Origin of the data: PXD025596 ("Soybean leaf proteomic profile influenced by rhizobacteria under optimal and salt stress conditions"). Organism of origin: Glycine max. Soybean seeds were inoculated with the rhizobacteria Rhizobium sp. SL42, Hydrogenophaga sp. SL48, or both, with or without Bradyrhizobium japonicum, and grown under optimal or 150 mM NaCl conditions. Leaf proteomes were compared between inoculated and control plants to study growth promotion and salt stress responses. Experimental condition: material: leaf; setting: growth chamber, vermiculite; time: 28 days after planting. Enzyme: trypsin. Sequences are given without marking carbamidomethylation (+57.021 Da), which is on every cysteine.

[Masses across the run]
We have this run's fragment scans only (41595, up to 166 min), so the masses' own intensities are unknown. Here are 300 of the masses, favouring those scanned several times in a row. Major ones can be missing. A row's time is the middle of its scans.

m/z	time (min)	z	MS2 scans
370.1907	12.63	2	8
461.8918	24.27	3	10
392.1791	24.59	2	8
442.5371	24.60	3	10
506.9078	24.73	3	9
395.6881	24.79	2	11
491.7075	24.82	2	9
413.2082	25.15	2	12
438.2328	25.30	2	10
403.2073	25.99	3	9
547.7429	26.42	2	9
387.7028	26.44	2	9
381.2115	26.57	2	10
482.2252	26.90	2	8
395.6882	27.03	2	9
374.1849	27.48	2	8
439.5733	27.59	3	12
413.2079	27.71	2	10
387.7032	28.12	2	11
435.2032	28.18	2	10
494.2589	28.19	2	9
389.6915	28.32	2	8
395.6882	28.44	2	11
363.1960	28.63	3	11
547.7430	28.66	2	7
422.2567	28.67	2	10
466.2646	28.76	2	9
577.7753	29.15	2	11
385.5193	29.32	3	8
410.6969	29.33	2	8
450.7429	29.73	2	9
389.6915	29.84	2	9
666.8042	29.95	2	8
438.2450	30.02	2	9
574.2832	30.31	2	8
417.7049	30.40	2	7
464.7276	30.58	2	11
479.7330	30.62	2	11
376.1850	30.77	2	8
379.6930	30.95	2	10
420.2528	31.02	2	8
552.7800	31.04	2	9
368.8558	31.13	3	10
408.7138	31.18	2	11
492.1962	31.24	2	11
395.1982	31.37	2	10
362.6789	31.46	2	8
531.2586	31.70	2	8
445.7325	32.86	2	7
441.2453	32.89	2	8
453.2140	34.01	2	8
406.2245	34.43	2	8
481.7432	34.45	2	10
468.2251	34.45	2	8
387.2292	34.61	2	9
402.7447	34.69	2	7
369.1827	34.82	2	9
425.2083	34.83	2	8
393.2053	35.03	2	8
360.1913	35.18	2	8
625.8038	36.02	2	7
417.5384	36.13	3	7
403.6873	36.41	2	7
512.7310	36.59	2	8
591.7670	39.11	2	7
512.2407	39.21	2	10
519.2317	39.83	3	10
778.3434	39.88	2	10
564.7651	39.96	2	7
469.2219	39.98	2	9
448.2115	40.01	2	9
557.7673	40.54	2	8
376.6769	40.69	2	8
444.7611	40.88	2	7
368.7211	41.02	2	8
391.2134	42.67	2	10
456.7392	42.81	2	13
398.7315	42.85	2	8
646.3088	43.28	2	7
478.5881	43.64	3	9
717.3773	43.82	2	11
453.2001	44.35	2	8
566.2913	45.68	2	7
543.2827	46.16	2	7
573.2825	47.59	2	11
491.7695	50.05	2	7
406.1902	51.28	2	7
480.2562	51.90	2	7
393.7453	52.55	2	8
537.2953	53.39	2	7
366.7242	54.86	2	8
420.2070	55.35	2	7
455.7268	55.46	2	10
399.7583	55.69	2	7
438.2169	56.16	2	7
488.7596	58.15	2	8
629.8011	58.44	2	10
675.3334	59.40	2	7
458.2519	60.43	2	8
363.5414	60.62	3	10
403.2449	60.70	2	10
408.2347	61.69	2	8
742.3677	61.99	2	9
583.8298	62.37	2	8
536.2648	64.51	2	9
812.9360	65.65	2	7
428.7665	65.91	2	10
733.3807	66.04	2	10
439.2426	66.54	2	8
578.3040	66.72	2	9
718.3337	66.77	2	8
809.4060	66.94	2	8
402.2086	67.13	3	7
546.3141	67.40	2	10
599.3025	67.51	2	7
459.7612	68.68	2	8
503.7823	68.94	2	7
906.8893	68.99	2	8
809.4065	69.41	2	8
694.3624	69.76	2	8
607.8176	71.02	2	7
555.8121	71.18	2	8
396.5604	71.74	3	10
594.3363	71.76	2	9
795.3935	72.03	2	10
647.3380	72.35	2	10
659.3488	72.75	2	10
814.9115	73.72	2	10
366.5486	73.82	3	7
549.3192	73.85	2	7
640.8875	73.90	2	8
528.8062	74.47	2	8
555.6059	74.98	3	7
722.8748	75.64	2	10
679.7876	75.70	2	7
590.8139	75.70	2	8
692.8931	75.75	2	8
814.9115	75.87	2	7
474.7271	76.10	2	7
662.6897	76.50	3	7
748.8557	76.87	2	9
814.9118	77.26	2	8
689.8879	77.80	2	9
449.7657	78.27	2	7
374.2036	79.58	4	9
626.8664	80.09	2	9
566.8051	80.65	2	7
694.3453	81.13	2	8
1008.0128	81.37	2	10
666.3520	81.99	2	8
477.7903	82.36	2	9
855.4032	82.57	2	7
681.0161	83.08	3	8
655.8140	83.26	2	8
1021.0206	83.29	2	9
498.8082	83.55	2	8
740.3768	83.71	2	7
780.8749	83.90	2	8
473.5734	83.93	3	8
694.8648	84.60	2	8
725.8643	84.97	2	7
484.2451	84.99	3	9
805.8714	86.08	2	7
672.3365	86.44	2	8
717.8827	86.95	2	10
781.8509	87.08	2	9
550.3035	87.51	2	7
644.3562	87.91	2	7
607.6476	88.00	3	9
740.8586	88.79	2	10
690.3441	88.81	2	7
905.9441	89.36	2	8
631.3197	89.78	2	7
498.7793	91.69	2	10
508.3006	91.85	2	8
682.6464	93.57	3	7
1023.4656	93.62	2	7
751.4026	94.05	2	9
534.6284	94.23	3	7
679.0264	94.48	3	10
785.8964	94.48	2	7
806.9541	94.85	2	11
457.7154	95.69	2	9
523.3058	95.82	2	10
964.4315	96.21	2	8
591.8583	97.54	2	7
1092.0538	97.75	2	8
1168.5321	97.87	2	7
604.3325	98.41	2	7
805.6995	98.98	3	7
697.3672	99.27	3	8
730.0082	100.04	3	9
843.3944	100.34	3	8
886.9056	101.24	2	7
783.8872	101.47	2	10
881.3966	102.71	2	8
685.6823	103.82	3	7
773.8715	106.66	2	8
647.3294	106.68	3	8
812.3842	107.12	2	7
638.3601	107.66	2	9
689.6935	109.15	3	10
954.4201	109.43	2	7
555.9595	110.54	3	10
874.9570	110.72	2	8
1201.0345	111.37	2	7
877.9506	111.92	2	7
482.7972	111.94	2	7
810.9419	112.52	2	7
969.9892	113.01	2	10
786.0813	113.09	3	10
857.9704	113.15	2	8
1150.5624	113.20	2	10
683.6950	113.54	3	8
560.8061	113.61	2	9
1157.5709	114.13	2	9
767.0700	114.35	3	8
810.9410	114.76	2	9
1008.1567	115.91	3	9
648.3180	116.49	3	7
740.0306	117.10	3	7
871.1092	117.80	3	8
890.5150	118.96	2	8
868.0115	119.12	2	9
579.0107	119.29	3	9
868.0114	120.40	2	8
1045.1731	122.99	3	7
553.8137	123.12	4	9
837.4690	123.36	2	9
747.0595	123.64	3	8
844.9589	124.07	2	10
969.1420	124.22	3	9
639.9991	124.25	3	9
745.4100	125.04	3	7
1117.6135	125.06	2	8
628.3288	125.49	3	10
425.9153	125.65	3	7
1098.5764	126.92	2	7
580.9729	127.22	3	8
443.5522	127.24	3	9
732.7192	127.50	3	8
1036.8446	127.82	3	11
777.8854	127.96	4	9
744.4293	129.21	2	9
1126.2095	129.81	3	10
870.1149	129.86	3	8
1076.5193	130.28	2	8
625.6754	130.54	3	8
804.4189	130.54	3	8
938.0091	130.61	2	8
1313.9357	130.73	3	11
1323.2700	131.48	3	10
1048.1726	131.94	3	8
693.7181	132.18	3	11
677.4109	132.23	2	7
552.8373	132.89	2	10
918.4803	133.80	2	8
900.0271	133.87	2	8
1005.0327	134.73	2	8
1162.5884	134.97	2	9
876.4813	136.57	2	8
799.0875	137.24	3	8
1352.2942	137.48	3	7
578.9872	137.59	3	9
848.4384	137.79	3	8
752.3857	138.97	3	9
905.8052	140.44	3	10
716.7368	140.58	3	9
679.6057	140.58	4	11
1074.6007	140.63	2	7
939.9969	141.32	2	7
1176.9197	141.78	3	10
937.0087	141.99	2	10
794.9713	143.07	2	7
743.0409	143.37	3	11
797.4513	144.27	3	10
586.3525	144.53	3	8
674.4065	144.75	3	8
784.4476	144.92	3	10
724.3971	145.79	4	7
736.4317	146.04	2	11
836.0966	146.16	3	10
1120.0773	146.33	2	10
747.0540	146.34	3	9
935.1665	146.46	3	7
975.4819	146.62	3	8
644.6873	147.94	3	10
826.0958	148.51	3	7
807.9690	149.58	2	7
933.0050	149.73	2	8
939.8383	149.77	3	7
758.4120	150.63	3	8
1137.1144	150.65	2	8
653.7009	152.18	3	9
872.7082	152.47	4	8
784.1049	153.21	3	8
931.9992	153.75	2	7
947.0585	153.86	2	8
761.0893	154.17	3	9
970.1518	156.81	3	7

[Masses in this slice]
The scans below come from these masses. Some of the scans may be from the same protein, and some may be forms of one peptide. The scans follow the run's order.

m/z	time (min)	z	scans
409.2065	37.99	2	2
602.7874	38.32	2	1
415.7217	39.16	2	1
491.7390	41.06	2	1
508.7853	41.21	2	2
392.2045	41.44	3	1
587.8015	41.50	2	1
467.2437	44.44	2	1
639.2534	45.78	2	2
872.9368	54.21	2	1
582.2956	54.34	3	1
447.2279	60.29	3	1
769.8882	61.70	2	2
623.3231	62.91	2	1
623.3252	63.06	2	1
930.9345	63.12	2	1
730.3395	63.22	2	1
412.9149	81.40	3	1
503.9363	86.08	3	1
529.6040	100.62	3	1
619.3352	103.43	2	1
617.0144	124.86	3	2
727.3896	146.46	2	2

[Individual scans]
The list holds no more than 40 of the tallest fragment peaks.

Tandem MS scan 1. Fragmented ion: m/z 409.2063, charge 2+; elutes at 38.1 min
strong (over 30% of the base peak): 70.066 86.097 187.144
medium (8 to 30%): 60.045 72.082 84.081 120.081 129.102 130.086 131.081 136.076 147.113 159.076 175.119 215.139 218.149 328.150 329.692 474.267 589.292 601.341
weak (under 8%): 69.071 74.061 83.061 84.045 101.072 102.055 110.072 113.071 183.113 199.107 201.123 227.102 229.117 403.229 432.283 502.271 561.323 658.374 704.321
Matched peaks:
- 175.119: y1
- 403.229: y3
- 474.267: y4
- 589.292: y5
- 704.321: y6
- 229.117: b2
- 201.123: a2
- 72.082: imm V
- 84.045: imm E-18
- 86.097: imm L/I
- 102.055: imm E
Proposed sequence: IDDAVER [98%]
Protein: Beta-glucosidase (LOC100775219, K7LBF4)

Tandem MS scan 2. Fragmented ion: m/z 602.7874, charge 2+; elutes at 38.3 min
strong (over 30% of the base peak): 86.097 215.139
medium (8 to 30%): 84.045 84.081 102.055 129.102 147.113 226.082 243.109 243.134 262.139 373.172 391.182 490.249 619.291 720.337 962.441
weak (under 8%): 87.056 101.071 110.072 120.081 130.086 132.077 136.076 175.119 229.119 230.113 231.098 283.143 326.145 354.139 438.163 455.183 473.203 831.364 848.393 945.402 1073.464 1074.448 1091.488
Matched peaks:
- 147.113: y1
- 262.139: y2
- 391.182: y3
- 490.249: y4
- 619.291: y5
- 720.337: y6
- 848.393: y7
- 962.441: y8
- 1091.488: y9
- 243.134: b2
- 129.102: y1-18
- 130.086: y1-17
- 373.172: y3-18
- 831.364: y7-17
- 1073.464: y9-18
- 1074.448: y9-17
- 215.139: a2
- 229.119: internal-EV
- 230.113: internal-QT
- 231.098: internal-TE
- 243.109: internal-NQ
- 84.045: imm E-18
- 84.081: imm K-17
- 86.097: imm L/I
- 87.056: imm N
- 101.071: imm Q
- 102.055: imm E
Proposed sequence: IENQTEVEDK [99%]
Protein: methionine--tRNA ligase (LOC100818412, A0A368UGD8)

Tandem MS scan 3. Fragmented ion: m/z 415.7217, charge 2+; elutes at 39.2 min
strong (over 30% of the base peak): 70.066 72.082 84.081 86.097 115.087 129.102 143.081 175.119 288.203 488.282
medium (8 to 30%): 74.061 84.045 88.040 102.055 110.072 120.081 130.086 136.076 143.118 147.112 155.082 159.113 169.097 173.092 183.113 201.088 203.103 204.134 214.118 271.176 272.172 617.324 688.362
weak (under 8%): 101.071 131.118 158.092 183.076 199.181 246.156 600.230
Matched peaks:
- 175.119: y1
- 288.203: y2
- 488.282: y4
- 617.324: y5
- 688.362: y6
- 143.081: b2
- 214.118: b3
- 158.092: y1-17
- 271.176: y2-17
- 115.087: a2
- 173.092: internal-AE-28
- 183.076: internal-AE-18
- 201.088: internal-AE
- 84.045: imm E-18
- 86.097: imm L/I
- 102.055: imm E
Proposed sequence: AAAEAELR [99%]
Protein: Remorin C-terminal domain-containing protein (LOC100305501, C6SVC8)

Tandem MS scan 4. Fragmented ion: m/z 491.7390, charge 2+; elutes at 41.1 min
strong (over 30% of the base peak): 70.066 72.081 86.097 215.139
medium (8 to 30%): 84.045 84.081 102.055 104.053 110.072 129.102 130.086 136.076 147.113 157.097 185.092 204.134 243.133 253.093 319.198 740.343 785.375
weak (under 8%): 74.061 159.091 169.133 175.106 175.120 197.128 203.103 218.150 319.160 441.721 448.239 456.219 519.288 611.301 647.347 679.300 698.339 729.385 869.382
Matched peaks:
- 147.113: y1
- 218.150: y2
- 319.198: y3
- 448.239: y4
- 611.301: y5
- 740.343: y6
- 869.382: y7
- 243.133: b2
- 129.102: y1-18
- 130.086: y1-17
- 215.139: a2
- 74.061: imm T
- 84.045: imm E-18
- 84.081: imm K-17
- 86.097: imm L/I
- 102.055: imm E
- 136.076: imm Y
Proposed sequence: LEEYETAK [99%]
Protein: Protein SGT1 homolog (LOC100194421, B6EBD5)

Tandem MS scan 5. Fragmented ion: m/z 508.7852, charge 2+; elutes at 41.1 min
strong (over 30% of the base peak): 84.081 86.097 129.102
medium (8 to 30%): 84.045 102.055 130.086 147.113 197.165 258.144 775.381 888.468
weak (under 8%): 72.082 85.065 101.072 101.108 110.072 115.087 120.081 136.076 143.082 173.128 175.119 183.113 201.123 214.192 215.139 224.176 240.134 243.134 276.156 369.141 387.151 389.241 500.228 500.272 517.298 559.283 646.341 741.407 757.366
Matched peaks:
- 147.113: y1
- 276.156: y2
- 389.241: y3
- 517.298: y4
- 646.341: y5
- 775.381: y6
- 888.468: y7
- 500.272: b4
- 741.407: b6
- 129.102: y1-18
- 130.086: y1-17
- 258.144: y2-18
- 757.366: y6-18
- 224.176: b2-18
- 101.108: a1
- 214.192: a2
- 369.141: internal-EEQ-18
- 387.151: internal-EEQ
- 84.045: imm E-18
- 84.081: imm K-17
- 86.097: imm L/I
- 101.072: imm Q
- 102.055: imm E
Proposed sequence: KIEEQLEK [90%]; alternatively KLEEQLEK [10%]
Protein: Remorin C-terminal domain-containing protein (LOC100305501, C6SVC8)

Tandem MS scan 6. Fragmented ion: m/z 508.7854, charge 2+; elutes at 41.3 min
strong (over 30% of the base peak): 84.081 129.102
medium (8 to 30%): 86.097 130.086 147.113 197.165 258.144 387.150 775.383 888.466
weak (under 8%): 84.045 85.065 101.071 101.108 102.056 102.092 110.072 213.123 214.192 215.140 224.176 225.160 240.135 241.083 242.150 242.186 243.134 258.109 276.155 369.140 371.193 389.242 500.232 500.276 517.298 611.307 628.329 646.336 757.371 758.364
Same precursor as scan 5 and at about the same time. Shared peaks include scan 5's b4, y1, y2, y3, y4, y5, y6 and y7.
Matched peaks:
- 147.113: y1
- 276.155: y2
- 389.242: y3
- 517.298: y4
- 646.336: y5
- 775.383: y6
- 888.466: y7
- 242.186: b2
- 500.276: b4
- 628.329: b5
- 129.102: y1-18
- 130.086: y1-17
- 258.144: y2-18
- 757.371: y6-18
- 224.176: b2-18
- 225.160: b2-17
- 611.307: b5-17
- 101.108: a1
- 214.192: a2
- 369.140: internal-EEQ-18
- 371.193: internal-EQL
- 387.150: internal-EEQ
- 500.232: internal-IEEQ
- 84.045: imm E-18
- 84.081: imm K-17
- 86.097: imm L/I
- 101.071: imm Q
- 102.056: imm E
Proposed sequence: KIEEQLEK [90%]; alternatively KLEEQLEK [10%]
Protein: Remorin C-terminal domain-containing protein (LOC100305501, C6SVC8)

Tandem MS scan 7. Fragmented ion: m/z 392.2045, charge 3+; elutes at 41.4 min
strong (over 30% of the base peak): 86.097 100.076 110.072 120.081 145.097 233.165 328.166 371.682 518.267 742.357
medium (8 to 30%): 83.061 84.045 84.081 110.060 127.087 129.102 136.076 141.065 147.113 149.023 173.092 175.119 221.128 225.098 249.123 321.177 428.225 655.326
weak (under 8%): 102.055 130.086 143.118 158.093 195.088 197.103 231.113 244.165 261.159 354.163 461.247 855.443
Matched peaks:
- 175.119: y1
- 461.247: y4
- 518.267: y5
- 655.326: y6
- 328.166: y6(2+)
- 742.357: y7
- 371.682: y7(2+)
- 855.443: y8
- 428.225: y8(2+)
- 173.092: b2
- 158.093: y1-17
- 145.097: a2
- 195.088: internal-HG
- 197.103: internal-SH-28
- 221.128: internal-TF-28
- 225.098: internal-SH
- 231.113: internal-TF-18
- 233.165: internal-FI-28
- 249.123: internal-TF
- 261.159: internal-FI
- 86.097: imm L/I
- 110.072: imm H
- 120.081: imm F
Proposed sequence: ATFISHGNTAR [99%]
Protein: Stearoyl-[acyl-carrier-protein] 9-desaturase, chloroplastic (ACPD, Q42807)

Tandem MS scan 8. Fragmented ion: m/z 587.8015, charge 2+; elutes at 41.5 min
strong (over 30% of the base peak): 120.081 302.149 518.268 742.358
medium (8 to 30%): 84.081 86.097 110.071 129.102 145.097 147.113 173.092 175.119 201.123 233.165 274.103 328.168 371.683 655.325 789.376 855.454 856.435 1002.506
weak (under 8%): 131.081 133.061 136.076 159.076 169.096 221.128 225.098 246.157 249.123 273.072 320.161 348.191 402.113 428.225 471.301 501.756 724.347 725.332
Same neutral mass as scan 7, in a different charge state and at about the same time. The peaks in common include scan 7's b2, y1, y5, y6, y6(2+), y7, y7(2+) and y8(2+).
Matched peaks:
- 175.119: y1
- 246.157: y2
- 518.268: y5
- 655.325: y6
- 328.168: y6(2+)
- 742.358: y7
- 371.683: y7(2+)
- 428.225: y8(2+)
- 1002.506: y9
- 501.756: y9(2+)
- 173.092: b2
- 320.161: b3
- 724.347: y7-18
- 725.332: y7-17
- 302.149: b3-18
- 145.097: a2
- 201.123: internal-IS
- 221.128: internal-TF-28
- 225.098: internal-SH
- 249.123: internal-TF
- 348.191: internal-FIS
- 86.097: imm L/I
- 110.071: imm H
- 120.081: imm F
Proposed sequence: ATFISHGNTAR [99%]
Protein: Stearoyl-[acyl-carrier-protein] 9-desaturase, chloroplastic (ACPD, Q42807)

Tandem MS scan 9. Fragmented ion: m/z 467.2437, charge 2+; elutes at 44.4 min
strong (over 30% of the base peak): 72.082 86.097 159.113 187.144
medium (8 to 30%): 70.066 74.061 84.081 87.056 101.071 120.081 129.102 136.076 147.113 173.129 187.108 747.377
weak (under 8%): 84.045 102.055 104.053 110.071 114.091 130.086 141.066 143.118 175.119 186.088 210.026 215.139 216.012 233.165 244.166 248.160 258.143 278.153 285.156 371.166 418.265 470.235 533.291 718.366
Matched peaks:
- 147.113: y1
- 278.153: y2
- 747.377: y7
- 187.108: b2
- 258.143: b3
- 129.102: y1-18
- 130.086: y1-17
- 159.113: a2
- 186.088: internal-AN
- 285.156: internal-VAN
- 371.166: internal-ANAN
- 72.082: imm V
- 84.081: imm K-17
- 87.056: imm N
- 104.053: imm M
Proposed sequence: SVANANVMK [99%]
Protein: Beta-glucosidase (LOC100775219, K7LBF4)

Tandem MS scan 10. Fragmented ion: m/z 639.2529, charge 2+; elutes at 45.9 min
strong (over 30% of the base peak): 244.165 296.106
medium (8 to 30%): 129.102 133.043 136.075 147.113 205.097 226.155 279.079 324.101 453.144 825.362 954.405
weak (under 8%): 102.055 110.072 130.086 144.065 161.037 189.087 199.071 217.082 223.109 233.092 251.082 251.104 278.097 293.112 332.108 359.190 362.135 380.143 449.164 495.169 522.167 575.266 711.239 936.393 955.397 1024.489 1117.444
Matched peaks:
- 147.113: y1
- 244.165: y2
- 359.190: y3
- 575.266: y5
- 825.362: y7
- 954.405: y8
- 324.101: b2
- 453.144: b3
- 129.102: y1-18
- 130.086: y1-17
- 226.155: y2-18
- 936.393: y8-18
- 522.167: b4-18
- 133.043: a1
- 296.106: a2
- 189.087: internal-ES-28
- 199.071: internal-ES-18
- 217.082: internal-ES
- 223.109: internal-SY-28
- 233.092: internal-SY-18
- 251.104: internal-SY
- 293.112: internal-YE
- 332.108: internal-SED
- 362.135: internal-YES-18
- 380.143: internal-YES
- 495.169: internal-YSED
- 102.055: imm E
- 136.075: imm Y
Proposed sequence: CYESYSEDPK [99%]
Protein: Beta-glucosidase (LOC100775219, K7LBF4)

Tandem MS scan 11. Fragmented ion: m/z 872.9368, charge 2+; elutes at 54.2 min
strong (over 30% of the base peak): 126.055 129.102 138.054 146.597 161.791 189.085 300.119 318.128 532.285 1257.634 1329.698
Matched peaks:
- 532.285: y5
- 1257.634: y11
- 189.085: b2
- 318.128: b3
- 300.119: b3-18
Proposed sequence: TSEVAEEKPIEGSVNR [90%]
Protein: Remorin C-terminal domain-containing protein (LOC100305501, C6SVC8)

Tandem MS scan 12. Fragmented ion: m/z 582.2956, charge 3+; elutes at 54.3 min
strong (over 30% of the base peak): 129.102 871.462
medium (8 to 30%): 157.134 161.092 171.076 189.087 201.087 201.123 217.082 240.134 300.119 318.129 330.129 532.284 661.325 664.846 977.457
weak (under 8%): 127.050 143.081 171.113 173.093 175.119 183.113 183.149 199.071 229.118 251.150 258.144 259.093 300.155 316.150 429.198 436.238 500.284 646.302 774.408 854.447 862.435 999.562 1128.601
The same neutral mass as scan 11, in a different charge state and at about the same time. The peaks in common include that scan's b2, b3 and y5.
Matched peaks:
- 175.119: y1
- 532.284: y5
- 661.325: y6
- 774.408: y7
- 871.462: y8
- 436.238: y8(2+)
- 999.562: y9
- 500.284: y9(2+)
- 1128.601: y10
- 664.846: y12(2+)
- 189.087: b2
- 318.129: b3
- 171.076: b2-18
- 300.119: b3-18
- 429.198: b8-17(2+)
- 161.092: a2
- 171.113: internal-VA
- 173.093: internal-AE-28
- 199.071: internal-SE-18
- 201.087: internal-AE
- 201.123: internal-EV-28
- 217.082: internal-SE
- 229.118: internal-EV
- 240.134: internal-EK-18
- 258.144: internal-EK
- 259.093: internal-EE
- 300.155: internal-EVA
- 316.150: internal-SEV
- 330.129: internal-AEE
Proposed sequence: TSEVAEEKPIEGSVNR [99%]
Protein: Remorin C-terminal domain-containing protein (LOC100305501, C6SVC8)

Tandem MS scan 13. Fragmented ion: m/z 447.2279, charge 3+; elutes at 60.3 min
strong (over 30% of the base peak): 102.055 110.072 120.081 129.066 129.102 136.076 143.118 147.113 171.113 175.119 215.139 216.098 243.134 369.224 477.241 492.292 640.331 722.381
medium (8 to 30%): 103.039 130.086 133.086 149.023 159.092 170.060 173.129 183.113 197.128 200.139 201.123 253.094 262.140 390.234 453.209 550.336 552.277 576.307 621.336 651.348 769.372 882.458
Matched peaks:
- 147.113: y1
- 262.140: y2
- 390.234: y3
- 640.331: y5
- 769.372: y6
- 882.458: y7
- 216.098: b2
- 129.102: y1-18
- 130.086: y1-17
- 102.055: imm E
- 136.076: imm Y
Proposed sequence: TNLELESYKDK [99%]
Protein: AAA+ ATPase domain-containing protein (LOC100798637, I1LBA2)

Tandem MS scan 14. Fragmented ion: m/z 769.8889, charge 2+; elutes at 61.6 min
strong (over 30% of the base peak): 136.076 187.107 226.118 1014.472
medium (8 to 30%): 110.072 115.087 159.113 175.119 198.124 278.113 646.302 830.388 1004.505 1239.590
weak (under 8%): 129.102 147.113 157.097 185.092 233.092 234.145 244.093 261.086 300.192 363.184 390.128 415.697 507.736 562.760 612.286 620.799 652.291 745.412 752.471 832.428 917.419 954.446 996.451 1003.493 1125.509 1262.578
Matched peaks:
- 147.113: y1
- 234.145: y2
- 363.184: y3
- 646.302: y6
- 830.388: y8
- 415.697: y8(2+)
- 917.419: y9
- 1014.472: y10
- 507.736: y10(2+)
- 1239.590: y12
- 187.107: b2
- 300.192: b3
- 129.102: y1-18
- 1125.509: y11-17
- 562.760: y11-18(2+)
- 159.113: a2
- 157.097: internal-PS-28
- 185.092: internal-PS
- 198.124: internal-PQ-28
- 226.118: internal-PQ
Proposed sequence: SVIPQPSPSPADESK [99%]
Protein: Remorin C-terminal domain-containing protein (LOC100305501, C6SVC8)

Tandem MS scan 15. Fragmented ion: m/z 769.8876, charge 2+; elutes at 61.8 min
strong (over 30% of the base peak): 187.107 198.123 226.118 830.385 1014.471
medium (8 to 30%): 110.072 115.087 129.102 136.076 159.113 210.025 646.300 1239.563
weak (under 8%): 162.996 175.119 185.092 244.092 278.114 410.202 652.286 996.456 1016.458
The same precursor as scan 14 and at about the same time. Recurring here: scan 14's b2, y6, y8, y10 and y12.
Matched peaks:
- 646.300: y6
- 830.385: y8
- 1014.471: y10
- 1239.563: y12
- 187.107: b2
- 129.102: y1-18
- 996.456: y10-18
- 159.113: a2
- 185.092: internal-PS
- 198.123: internal-PQ-28
- 226.118: internal-PQ
- 410.202: internal-PQPS
Proposed sequence: SVIPQPSPSPADESK [90%]
Protein: Remorin C-terminal domain-containing protein (LOC100305501, C6SVC8)

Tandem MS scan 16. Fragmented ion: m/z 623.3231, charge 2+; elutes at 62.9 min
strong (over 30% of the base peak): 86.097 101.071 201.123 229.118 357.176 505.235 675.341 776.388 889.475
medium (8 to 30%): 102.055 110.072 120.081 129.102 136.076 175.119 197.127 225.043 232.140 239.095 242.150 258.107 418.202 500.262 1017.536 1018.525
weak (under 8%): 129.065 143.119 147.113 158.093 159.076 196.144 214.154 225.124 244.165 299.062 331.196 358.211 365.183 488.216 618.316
Matched peaks:
- 175.119: y1
- 232.140: y2
- 418.202: y4
- 505.235: y5
- 618.316: y6
- 675.341: y7
- 776.388: y8
- 889.475: y9
- 1017.536: y10
- 229.118: b2
- 357.176: b3
- 158.093: y1-17
- 500.262: y10-18(2+)
- 201.123: a2
- 159.076: internal-TG
- 214.154: internal-QL-28
- 242.150: internal-QL
- 258.107: internal-EQ
- 86.097: imm L/I
- 101.071: imm Q
- 102.055: imm E
Proposed sequence: VEQLTGLSGEGR [99%]
Protein: Stearoyl-[acyl-carrier-protein] 9-desaturase, chloroplastic (ACPD, Q42807)

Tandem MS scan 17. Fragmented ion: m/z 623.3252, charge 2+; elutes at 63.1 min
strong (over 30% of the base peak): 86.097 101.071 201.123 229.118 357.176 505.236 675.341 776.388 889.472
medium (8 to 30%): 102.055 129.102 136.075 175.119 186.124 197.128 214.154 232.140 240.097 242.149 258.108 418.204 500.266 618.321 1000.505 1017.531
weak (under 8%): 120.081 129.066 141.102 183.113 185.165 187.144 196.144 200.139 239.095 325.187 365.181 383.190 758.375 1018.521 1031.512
The same precursor as scan 16 and at about the same time. Recurring here: scan 16's y2, y4, y5, y6, y7, y8, y9 and y10.
Matched peaks:
- 175.119: y1
- 232.140: y2
- 418.204: y4
- 505.236: y5
- 618.321: y6
- 675.341: y7
- 776.388: y8
- 889.472: y9
- 1017.531: y10
- 229.118: b2
- 357.176: b3
- 758.375: y8-18
- 1000.505: y10-17
- 500.266: y10-18(2+)
- 201.123: a2
- 214.154: internal-QL-28
- 240.097: internal-EQ-18
- 242.149: internal-QL
- 258.108: internal-EQ
- 86.097: imm L/I
- 101.071: imm Q
- 102.055: imm E
Proposed sequence: VEQLTGLSGEGR [99%]
Protein: Stearoyl-[acyl-carrier-protein] 9-desaturase, chloroplastic (ACPD, Q42807)

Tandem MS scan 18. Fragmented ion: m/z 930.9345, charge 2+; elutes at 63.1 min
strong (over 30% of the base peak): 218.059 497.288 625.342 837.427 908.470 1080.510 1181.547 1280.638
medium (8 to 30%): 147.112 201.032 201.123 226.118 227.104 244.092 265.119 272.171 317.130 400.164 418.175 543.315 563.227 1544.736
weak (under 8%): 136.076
Matched peaks:
- 272.171: y2
- 497.288: y4
- 625.342: y5
- 837.427: y7
- 908.470: y8
- 1080.510: y10
- 1181.547: y11
- 1280.638: y12
- 1544.736: y14
- 218.059: b2
- 317.130: b3
- 418.175: b4
- 400.164: b4-18
- 563.227: b5-18
- 201.123: internal-VT
- 226.118: internal-QP
- 244.092: internal-DQ
- 265.119: internal-TY
- 136.076: imm Y
Proposed sequence: GCVTYVTGDAPDQPQPR [99%]
Protein: persulfide dioxygenase (GLYII-6, I1M2S7)

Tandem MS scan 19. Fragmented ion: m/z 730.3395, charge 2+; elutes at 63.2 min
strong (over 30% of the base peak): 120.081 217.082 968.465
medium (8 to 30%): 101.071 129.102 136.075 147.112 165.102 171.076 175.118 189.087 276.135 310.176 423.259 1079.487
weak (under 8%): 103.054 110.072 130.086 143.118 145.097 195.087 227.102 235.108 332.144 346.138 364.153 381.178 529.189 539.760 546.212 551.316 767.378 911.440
Matched peaks:
- 147.112: y1
- 310.176: y2
- 423.259: y3
- 551.316: y4
- 911.440: y8
- 968.465: y9
- 217.082: b2
- 364.153: b3
- 129.102: y1-18
- 130.086: y1-17
- 1079.487: y10-17
- 539.760: y10-18(2+)
- 346.138: b3-18
- 189.087: a2
- 276.135: internal-FQ
- 101.071: imm Q
- 120.081: imm F
- 136.075: imm Y
Proposed sequence: TDFQGGSSEQLYK [99%]
Protein: persulfide dioxygenase (GLYII-6, I1M2S7)

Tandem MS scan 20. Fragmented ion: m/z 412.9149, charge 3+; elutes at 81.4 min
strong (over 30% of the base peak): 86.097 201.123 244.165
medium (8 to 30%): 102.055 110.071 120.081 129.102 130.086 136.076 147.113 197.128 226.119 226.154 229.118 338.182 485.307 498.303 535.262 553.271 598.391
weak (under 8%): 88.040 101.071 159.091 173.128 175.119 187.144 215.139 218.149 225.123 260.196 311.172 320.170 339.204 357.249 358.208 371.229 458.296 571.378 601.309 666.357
Matched peaks:
- 147.113: y1
- 244.165: y2
- 357.249: y3
- 458.296: y4
- 571.378: y5
- 201.123: b2
- 338.182: b3
- 553.271: b5
- 666.357: b6
- 129.102: y1-18
- 130.086: y1-17
- 226.154: y2-18
- 320.170: b3-18
- 535.262: b5-18
- 173.128: a2
- 187.144: internal-LT-28
- 197.128: internal-LT-18
- 215.139: internal-LT
- 86.097: imm L/I
- 101.071: imm Q
- 110.071: imm H
Proposed sequence: SIHSQILTLPK [99%]
Protein: persulfide dioxygenase (GLYII-6, I1M2S7)

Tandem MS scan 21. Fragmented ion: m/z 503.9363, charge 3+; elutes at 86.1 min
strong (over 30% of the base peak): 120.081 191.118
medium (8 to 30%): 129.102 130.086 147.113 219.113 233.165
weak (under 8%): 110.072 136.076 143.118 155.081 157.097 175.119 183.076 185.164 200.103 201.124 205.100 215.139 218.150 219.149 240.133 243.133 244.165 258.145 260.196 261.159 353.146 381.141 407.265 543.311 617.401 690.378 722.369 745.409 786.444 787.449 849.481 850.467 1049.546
Matched peaks:
- 147.113: y1
- 260.196: y2
- 407.265: y3
- 722.369: y6
- 850.467: y7
- 219.113: b2
- 129.102: y1-18
- 130.086: y1-17
- 191.118: a2
- 200.103: internal-AQ
- 215.139: internal-IE-28
- 233.165: internal-FI-28
- 243.133: internal-IE
- 261.159: internal-FI
- 120.081: imm F
Proposed sequence: AFIEAQKGEEFLK [99%]
Protein: Remorin C-terminal domain-containing protein (LOC100305501, C6SVC8)

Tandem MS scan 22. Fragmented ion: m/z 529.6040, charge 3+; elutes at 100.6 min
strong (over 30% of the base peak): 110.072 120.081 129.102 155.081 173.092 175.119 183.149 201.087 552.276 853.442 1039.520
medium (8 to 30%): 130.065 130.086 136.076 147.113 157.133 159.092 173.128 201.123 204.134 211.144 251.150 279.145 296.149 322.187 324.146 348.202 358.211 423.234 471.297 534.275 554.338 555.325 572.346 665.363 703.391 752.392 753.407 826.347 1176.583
Matched peaks:
- 175.119: y1
- 423.234: y3
- 552.276: y4
- 665.363: y5
- 752.392: y6
- 853.442: y7
- 1039.520: y8
- 1176.583: y9
- 201.087: b2
- 173.092: a2
- 173.128: internal-SL-28
- 183.149: internal-PI-28
- 201.123: internal-SL
- 211.144: internal-PI
- 251.150: internal-IH
- 296.149: internal-HW-28
- 324.146: internal-HW
- 348.202: internal-PIH
- 110.072: imm H
- 120.081: imm F
- 159.092: imm W
Proposed sequence: AEPIHWTSLEFTR [99%]
Protein: Protein SGT1 homolog (LOC100194421, B6EBD5)

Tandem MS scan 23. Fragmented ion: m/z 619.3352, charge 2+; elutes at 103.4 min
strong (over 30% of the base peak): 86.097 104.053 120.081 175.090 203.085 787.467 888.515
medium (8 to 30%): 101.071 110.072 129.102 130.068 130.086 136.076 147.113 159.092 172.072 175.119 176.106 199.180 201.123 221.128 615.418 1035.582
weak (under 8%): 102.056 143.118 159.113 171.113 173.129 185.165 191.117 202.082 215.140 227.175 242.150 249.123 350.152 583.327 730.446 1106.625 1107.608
Matched peaks:
- 175.119: y1
- 615.418: y5
- 730.446: y6
- 787.467: y7
- 888.515: y8
- 1035.582: y9
- 1106.625: y10
- 203.085: b2
- 350.152: b3
- 175.090: a2
- 199.180: internal-LL-28
- 215.140: internal-TL
- 221.128: internal-FT-28
- 227.175: internal-LL
- 249.123: internal-FT
- 86.097: imm L/I
- 104.053: imm M
- 120.081: imm F
Proposed sequence: MAFTGDTLLIR [99%]
Protein: persulfide dioxygenase (GLYII-6, I1M2S7)

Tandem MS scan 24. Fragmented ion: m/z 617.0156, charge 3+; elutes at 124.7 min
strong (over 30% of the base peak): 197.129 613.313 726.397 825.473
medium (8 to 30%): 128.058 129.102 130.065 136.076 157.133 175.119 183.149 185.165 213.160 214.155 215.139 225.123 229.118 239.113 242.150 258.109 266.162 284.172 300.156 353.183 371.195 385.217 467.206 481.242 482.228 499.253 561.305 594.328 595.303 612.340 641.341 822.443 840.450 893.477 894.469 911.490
Matched peaks:
- 284.172: y2
- 385.217: y3
- 613.313: y5
- 726.397: y6
- 825.473: y7
- 242.150: b2
- 499.253: b4
- 612.340: b5
- 840.450: b7
- 911.490: b8
- 129.102: y1-18
- 266.162: y2-18
- 561.305: y10-17(2+)
- 225.123: b2-17
- 353.183: b3-17
- 481.242: b4-18
- 482.228: b4-17
- 594.328: b5-18
- 595.303: b5-17
- 822.443: b7-18
- 893.477: b8-18
- 894.469: b8-17
- 214.155: a2
- 185.165: internal-LV-28
- 213.160: internal-LV
- 229.118: internal-VE
- 239.113: internal-TH
- 258.109: internal-QE
- 300.156: internal-VEA
- 371.195: internal-IQE
- 467.206: internal-PMTH
Proposed sequence: QIQELVEAIVLPMTHK [99%]
Protein: AAA+ ATPase domain-containing protein (LOC100798637, I1LBA2)

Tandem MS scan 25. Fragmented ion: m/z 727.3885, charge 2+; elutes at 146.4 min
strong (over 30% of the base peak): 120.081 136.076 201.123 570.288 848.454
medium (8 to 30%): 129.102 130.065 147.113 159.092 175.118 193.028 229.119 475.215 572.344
Matched peaks:
- 175.118: y1
- 572.344: y5
- 848.454: y7
- 229.119: b2
- 475.215: b4-18
- 201.123: a2
- 120.081: imm F
- 136.076: imm Y
Proposed sequence: DLYTIFEGLINR [90%]
Protein: At4g15545-like C-terminal domain-containing protein (LOC100818464, I1KN54)

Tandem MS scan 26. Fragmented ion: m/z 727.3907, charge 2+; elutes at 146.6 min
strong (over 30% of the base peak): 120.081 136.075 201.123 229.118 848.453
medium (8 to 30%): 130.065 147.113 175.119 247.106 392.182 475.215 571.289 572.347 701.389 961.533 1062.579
Same precursor as scan 25 and at about the same time. Recurring here: scan 25's b2, y1, y5 and y7.
Matched peaks:
- 175.119: y1
- 572.347: y5
- 701.389: y6
- 848.453: y7
- 961.533: y8
- 1062.579: y9
- 229.118: b2
- 392.182: b3
- 475.215: b4-18
- 201.123: a2
- 120.081: imm F
- 136.075: imm Y
Proposed sequence: DLYTIFEGLINR [99%]
Protein: At4g15545-like C-terminal domain-containing protein (LOC100818464, I1KN54)

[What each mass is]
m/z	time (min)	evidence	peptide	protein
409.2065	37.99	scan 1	IDDAVER	Beta-glucosidase (K7LBF4)
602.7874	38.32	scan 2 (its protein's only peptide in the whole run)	IENQTEVEDK	methionine--tRNA ligase (A0A368UGD8) (rests on one peptide)
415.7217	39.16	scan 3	AAAEAELR	Remorin C-terminal domain-containing protein (C6SVC8)
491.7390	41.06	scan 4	LEEYETAK	Protein SGT1 homolog (B6EBD5)
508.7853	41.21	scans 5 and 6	KIEEQLEK	Remorin C-terminal domain-containing protein (C6SVC8)
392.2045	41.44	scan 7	ATFISHGNTAR	ACPD
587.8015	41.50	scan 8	ATFISHGNTAR	ACPD
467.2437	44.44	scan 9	SVANANVMK	Beta-glucosidase (K7LBF4)
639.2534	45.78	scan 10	CYESYSEDPK	Beta-glucosidase (K7LBF4)
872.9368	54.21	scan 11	TSEVAEEKPIEGSVNR	Remorin C-terminal domain-containing protein (C6SVC8)
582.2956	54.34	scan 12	TSEVAEEKPIEGSVNR	Remorin C-terminal domain-containing protein (C6SVC8)
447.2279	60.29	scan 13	TNLELESYKDK	AAA+ ATPase domain-containing protein (I1LBA2)
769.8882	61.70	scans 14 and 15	SVIPQPSPSPADESK	Remorin C-terminal domain-containing protein (C6SVC8)
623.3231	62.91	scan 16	VEQLTGLSGEGR	ACPD
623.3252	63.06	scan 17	VEQLTGLSGEGR	ACPD
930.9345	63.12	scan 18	GCVTYVTGDAPDQPQPR	GLYII-6
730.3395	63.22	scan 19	TDFQGGSSEQLYK	GLYII-6
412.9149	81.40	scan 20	SIHSQILTLPK	GLYII-6
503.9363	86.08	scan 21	AFIEAQKGEEFLK	Remorin C-terminal domain-containing protein (C6SVC8)
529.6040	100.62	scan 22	AEPIHWTSLEFTR	Protein SGT1 homolog (B6EBD5)
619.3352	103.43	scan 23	MAFTGDTLLIR	GLYII-6
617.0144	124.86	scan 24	QIQELVEAIVLPMTHK	AAA+ ATPase domain-containing protein (I1LBA2)
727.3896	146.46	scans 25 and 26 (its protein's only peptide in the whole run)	DLYTIFEGLINR	At4g15545-like C-terminal domain-containing protein (I1KN54) (rests on one peptide)

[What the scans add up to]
- Scans 1, 9 and 10: 3 peptides of Beta-glucosidase (LOC100775219, K7LBF4). These scans cover residues 64-72, 185-194 and 368-374 of its 662 residues.
- Scans 3, 5, 6, 11, 12, 14, 15 and 21: 5 peptides of Remorin C-terminal domain-containing protein (LOC100305501, C6SVC8). These scans cover residues 36-50, 58-73, 120-135 and 160-172 of its 194 residues.
- Scans 4 and 22: 2 peptides of Protein SGT1 homolog (LOC100194421, B6EBD5). These scans cover residues 83-90 and 237-249 of its 359 residues.
- Scans 7, 8, 16 and 17: 2 peptides of Stearoyl-[acyl-carrier-protein] 9-desaturase, chloroplastic (ACPD, Q42807). These scans cover residues 226-236 and 338-349 of its 411 residues.
- Scans 13 and 24: 2 peptides of AAA+ ATPase domain-containing protein (LOC100798637, I1LBA2). These scans cover residues 45-55 and 178-193 of its 423 residues.
- Scans 18, 19, 20 and 23: 4 peptides of persulfide dioxygenase (GLYII-6, I1M2S7). These scans cover residues 250-277 and 282-305 of its 377 residues.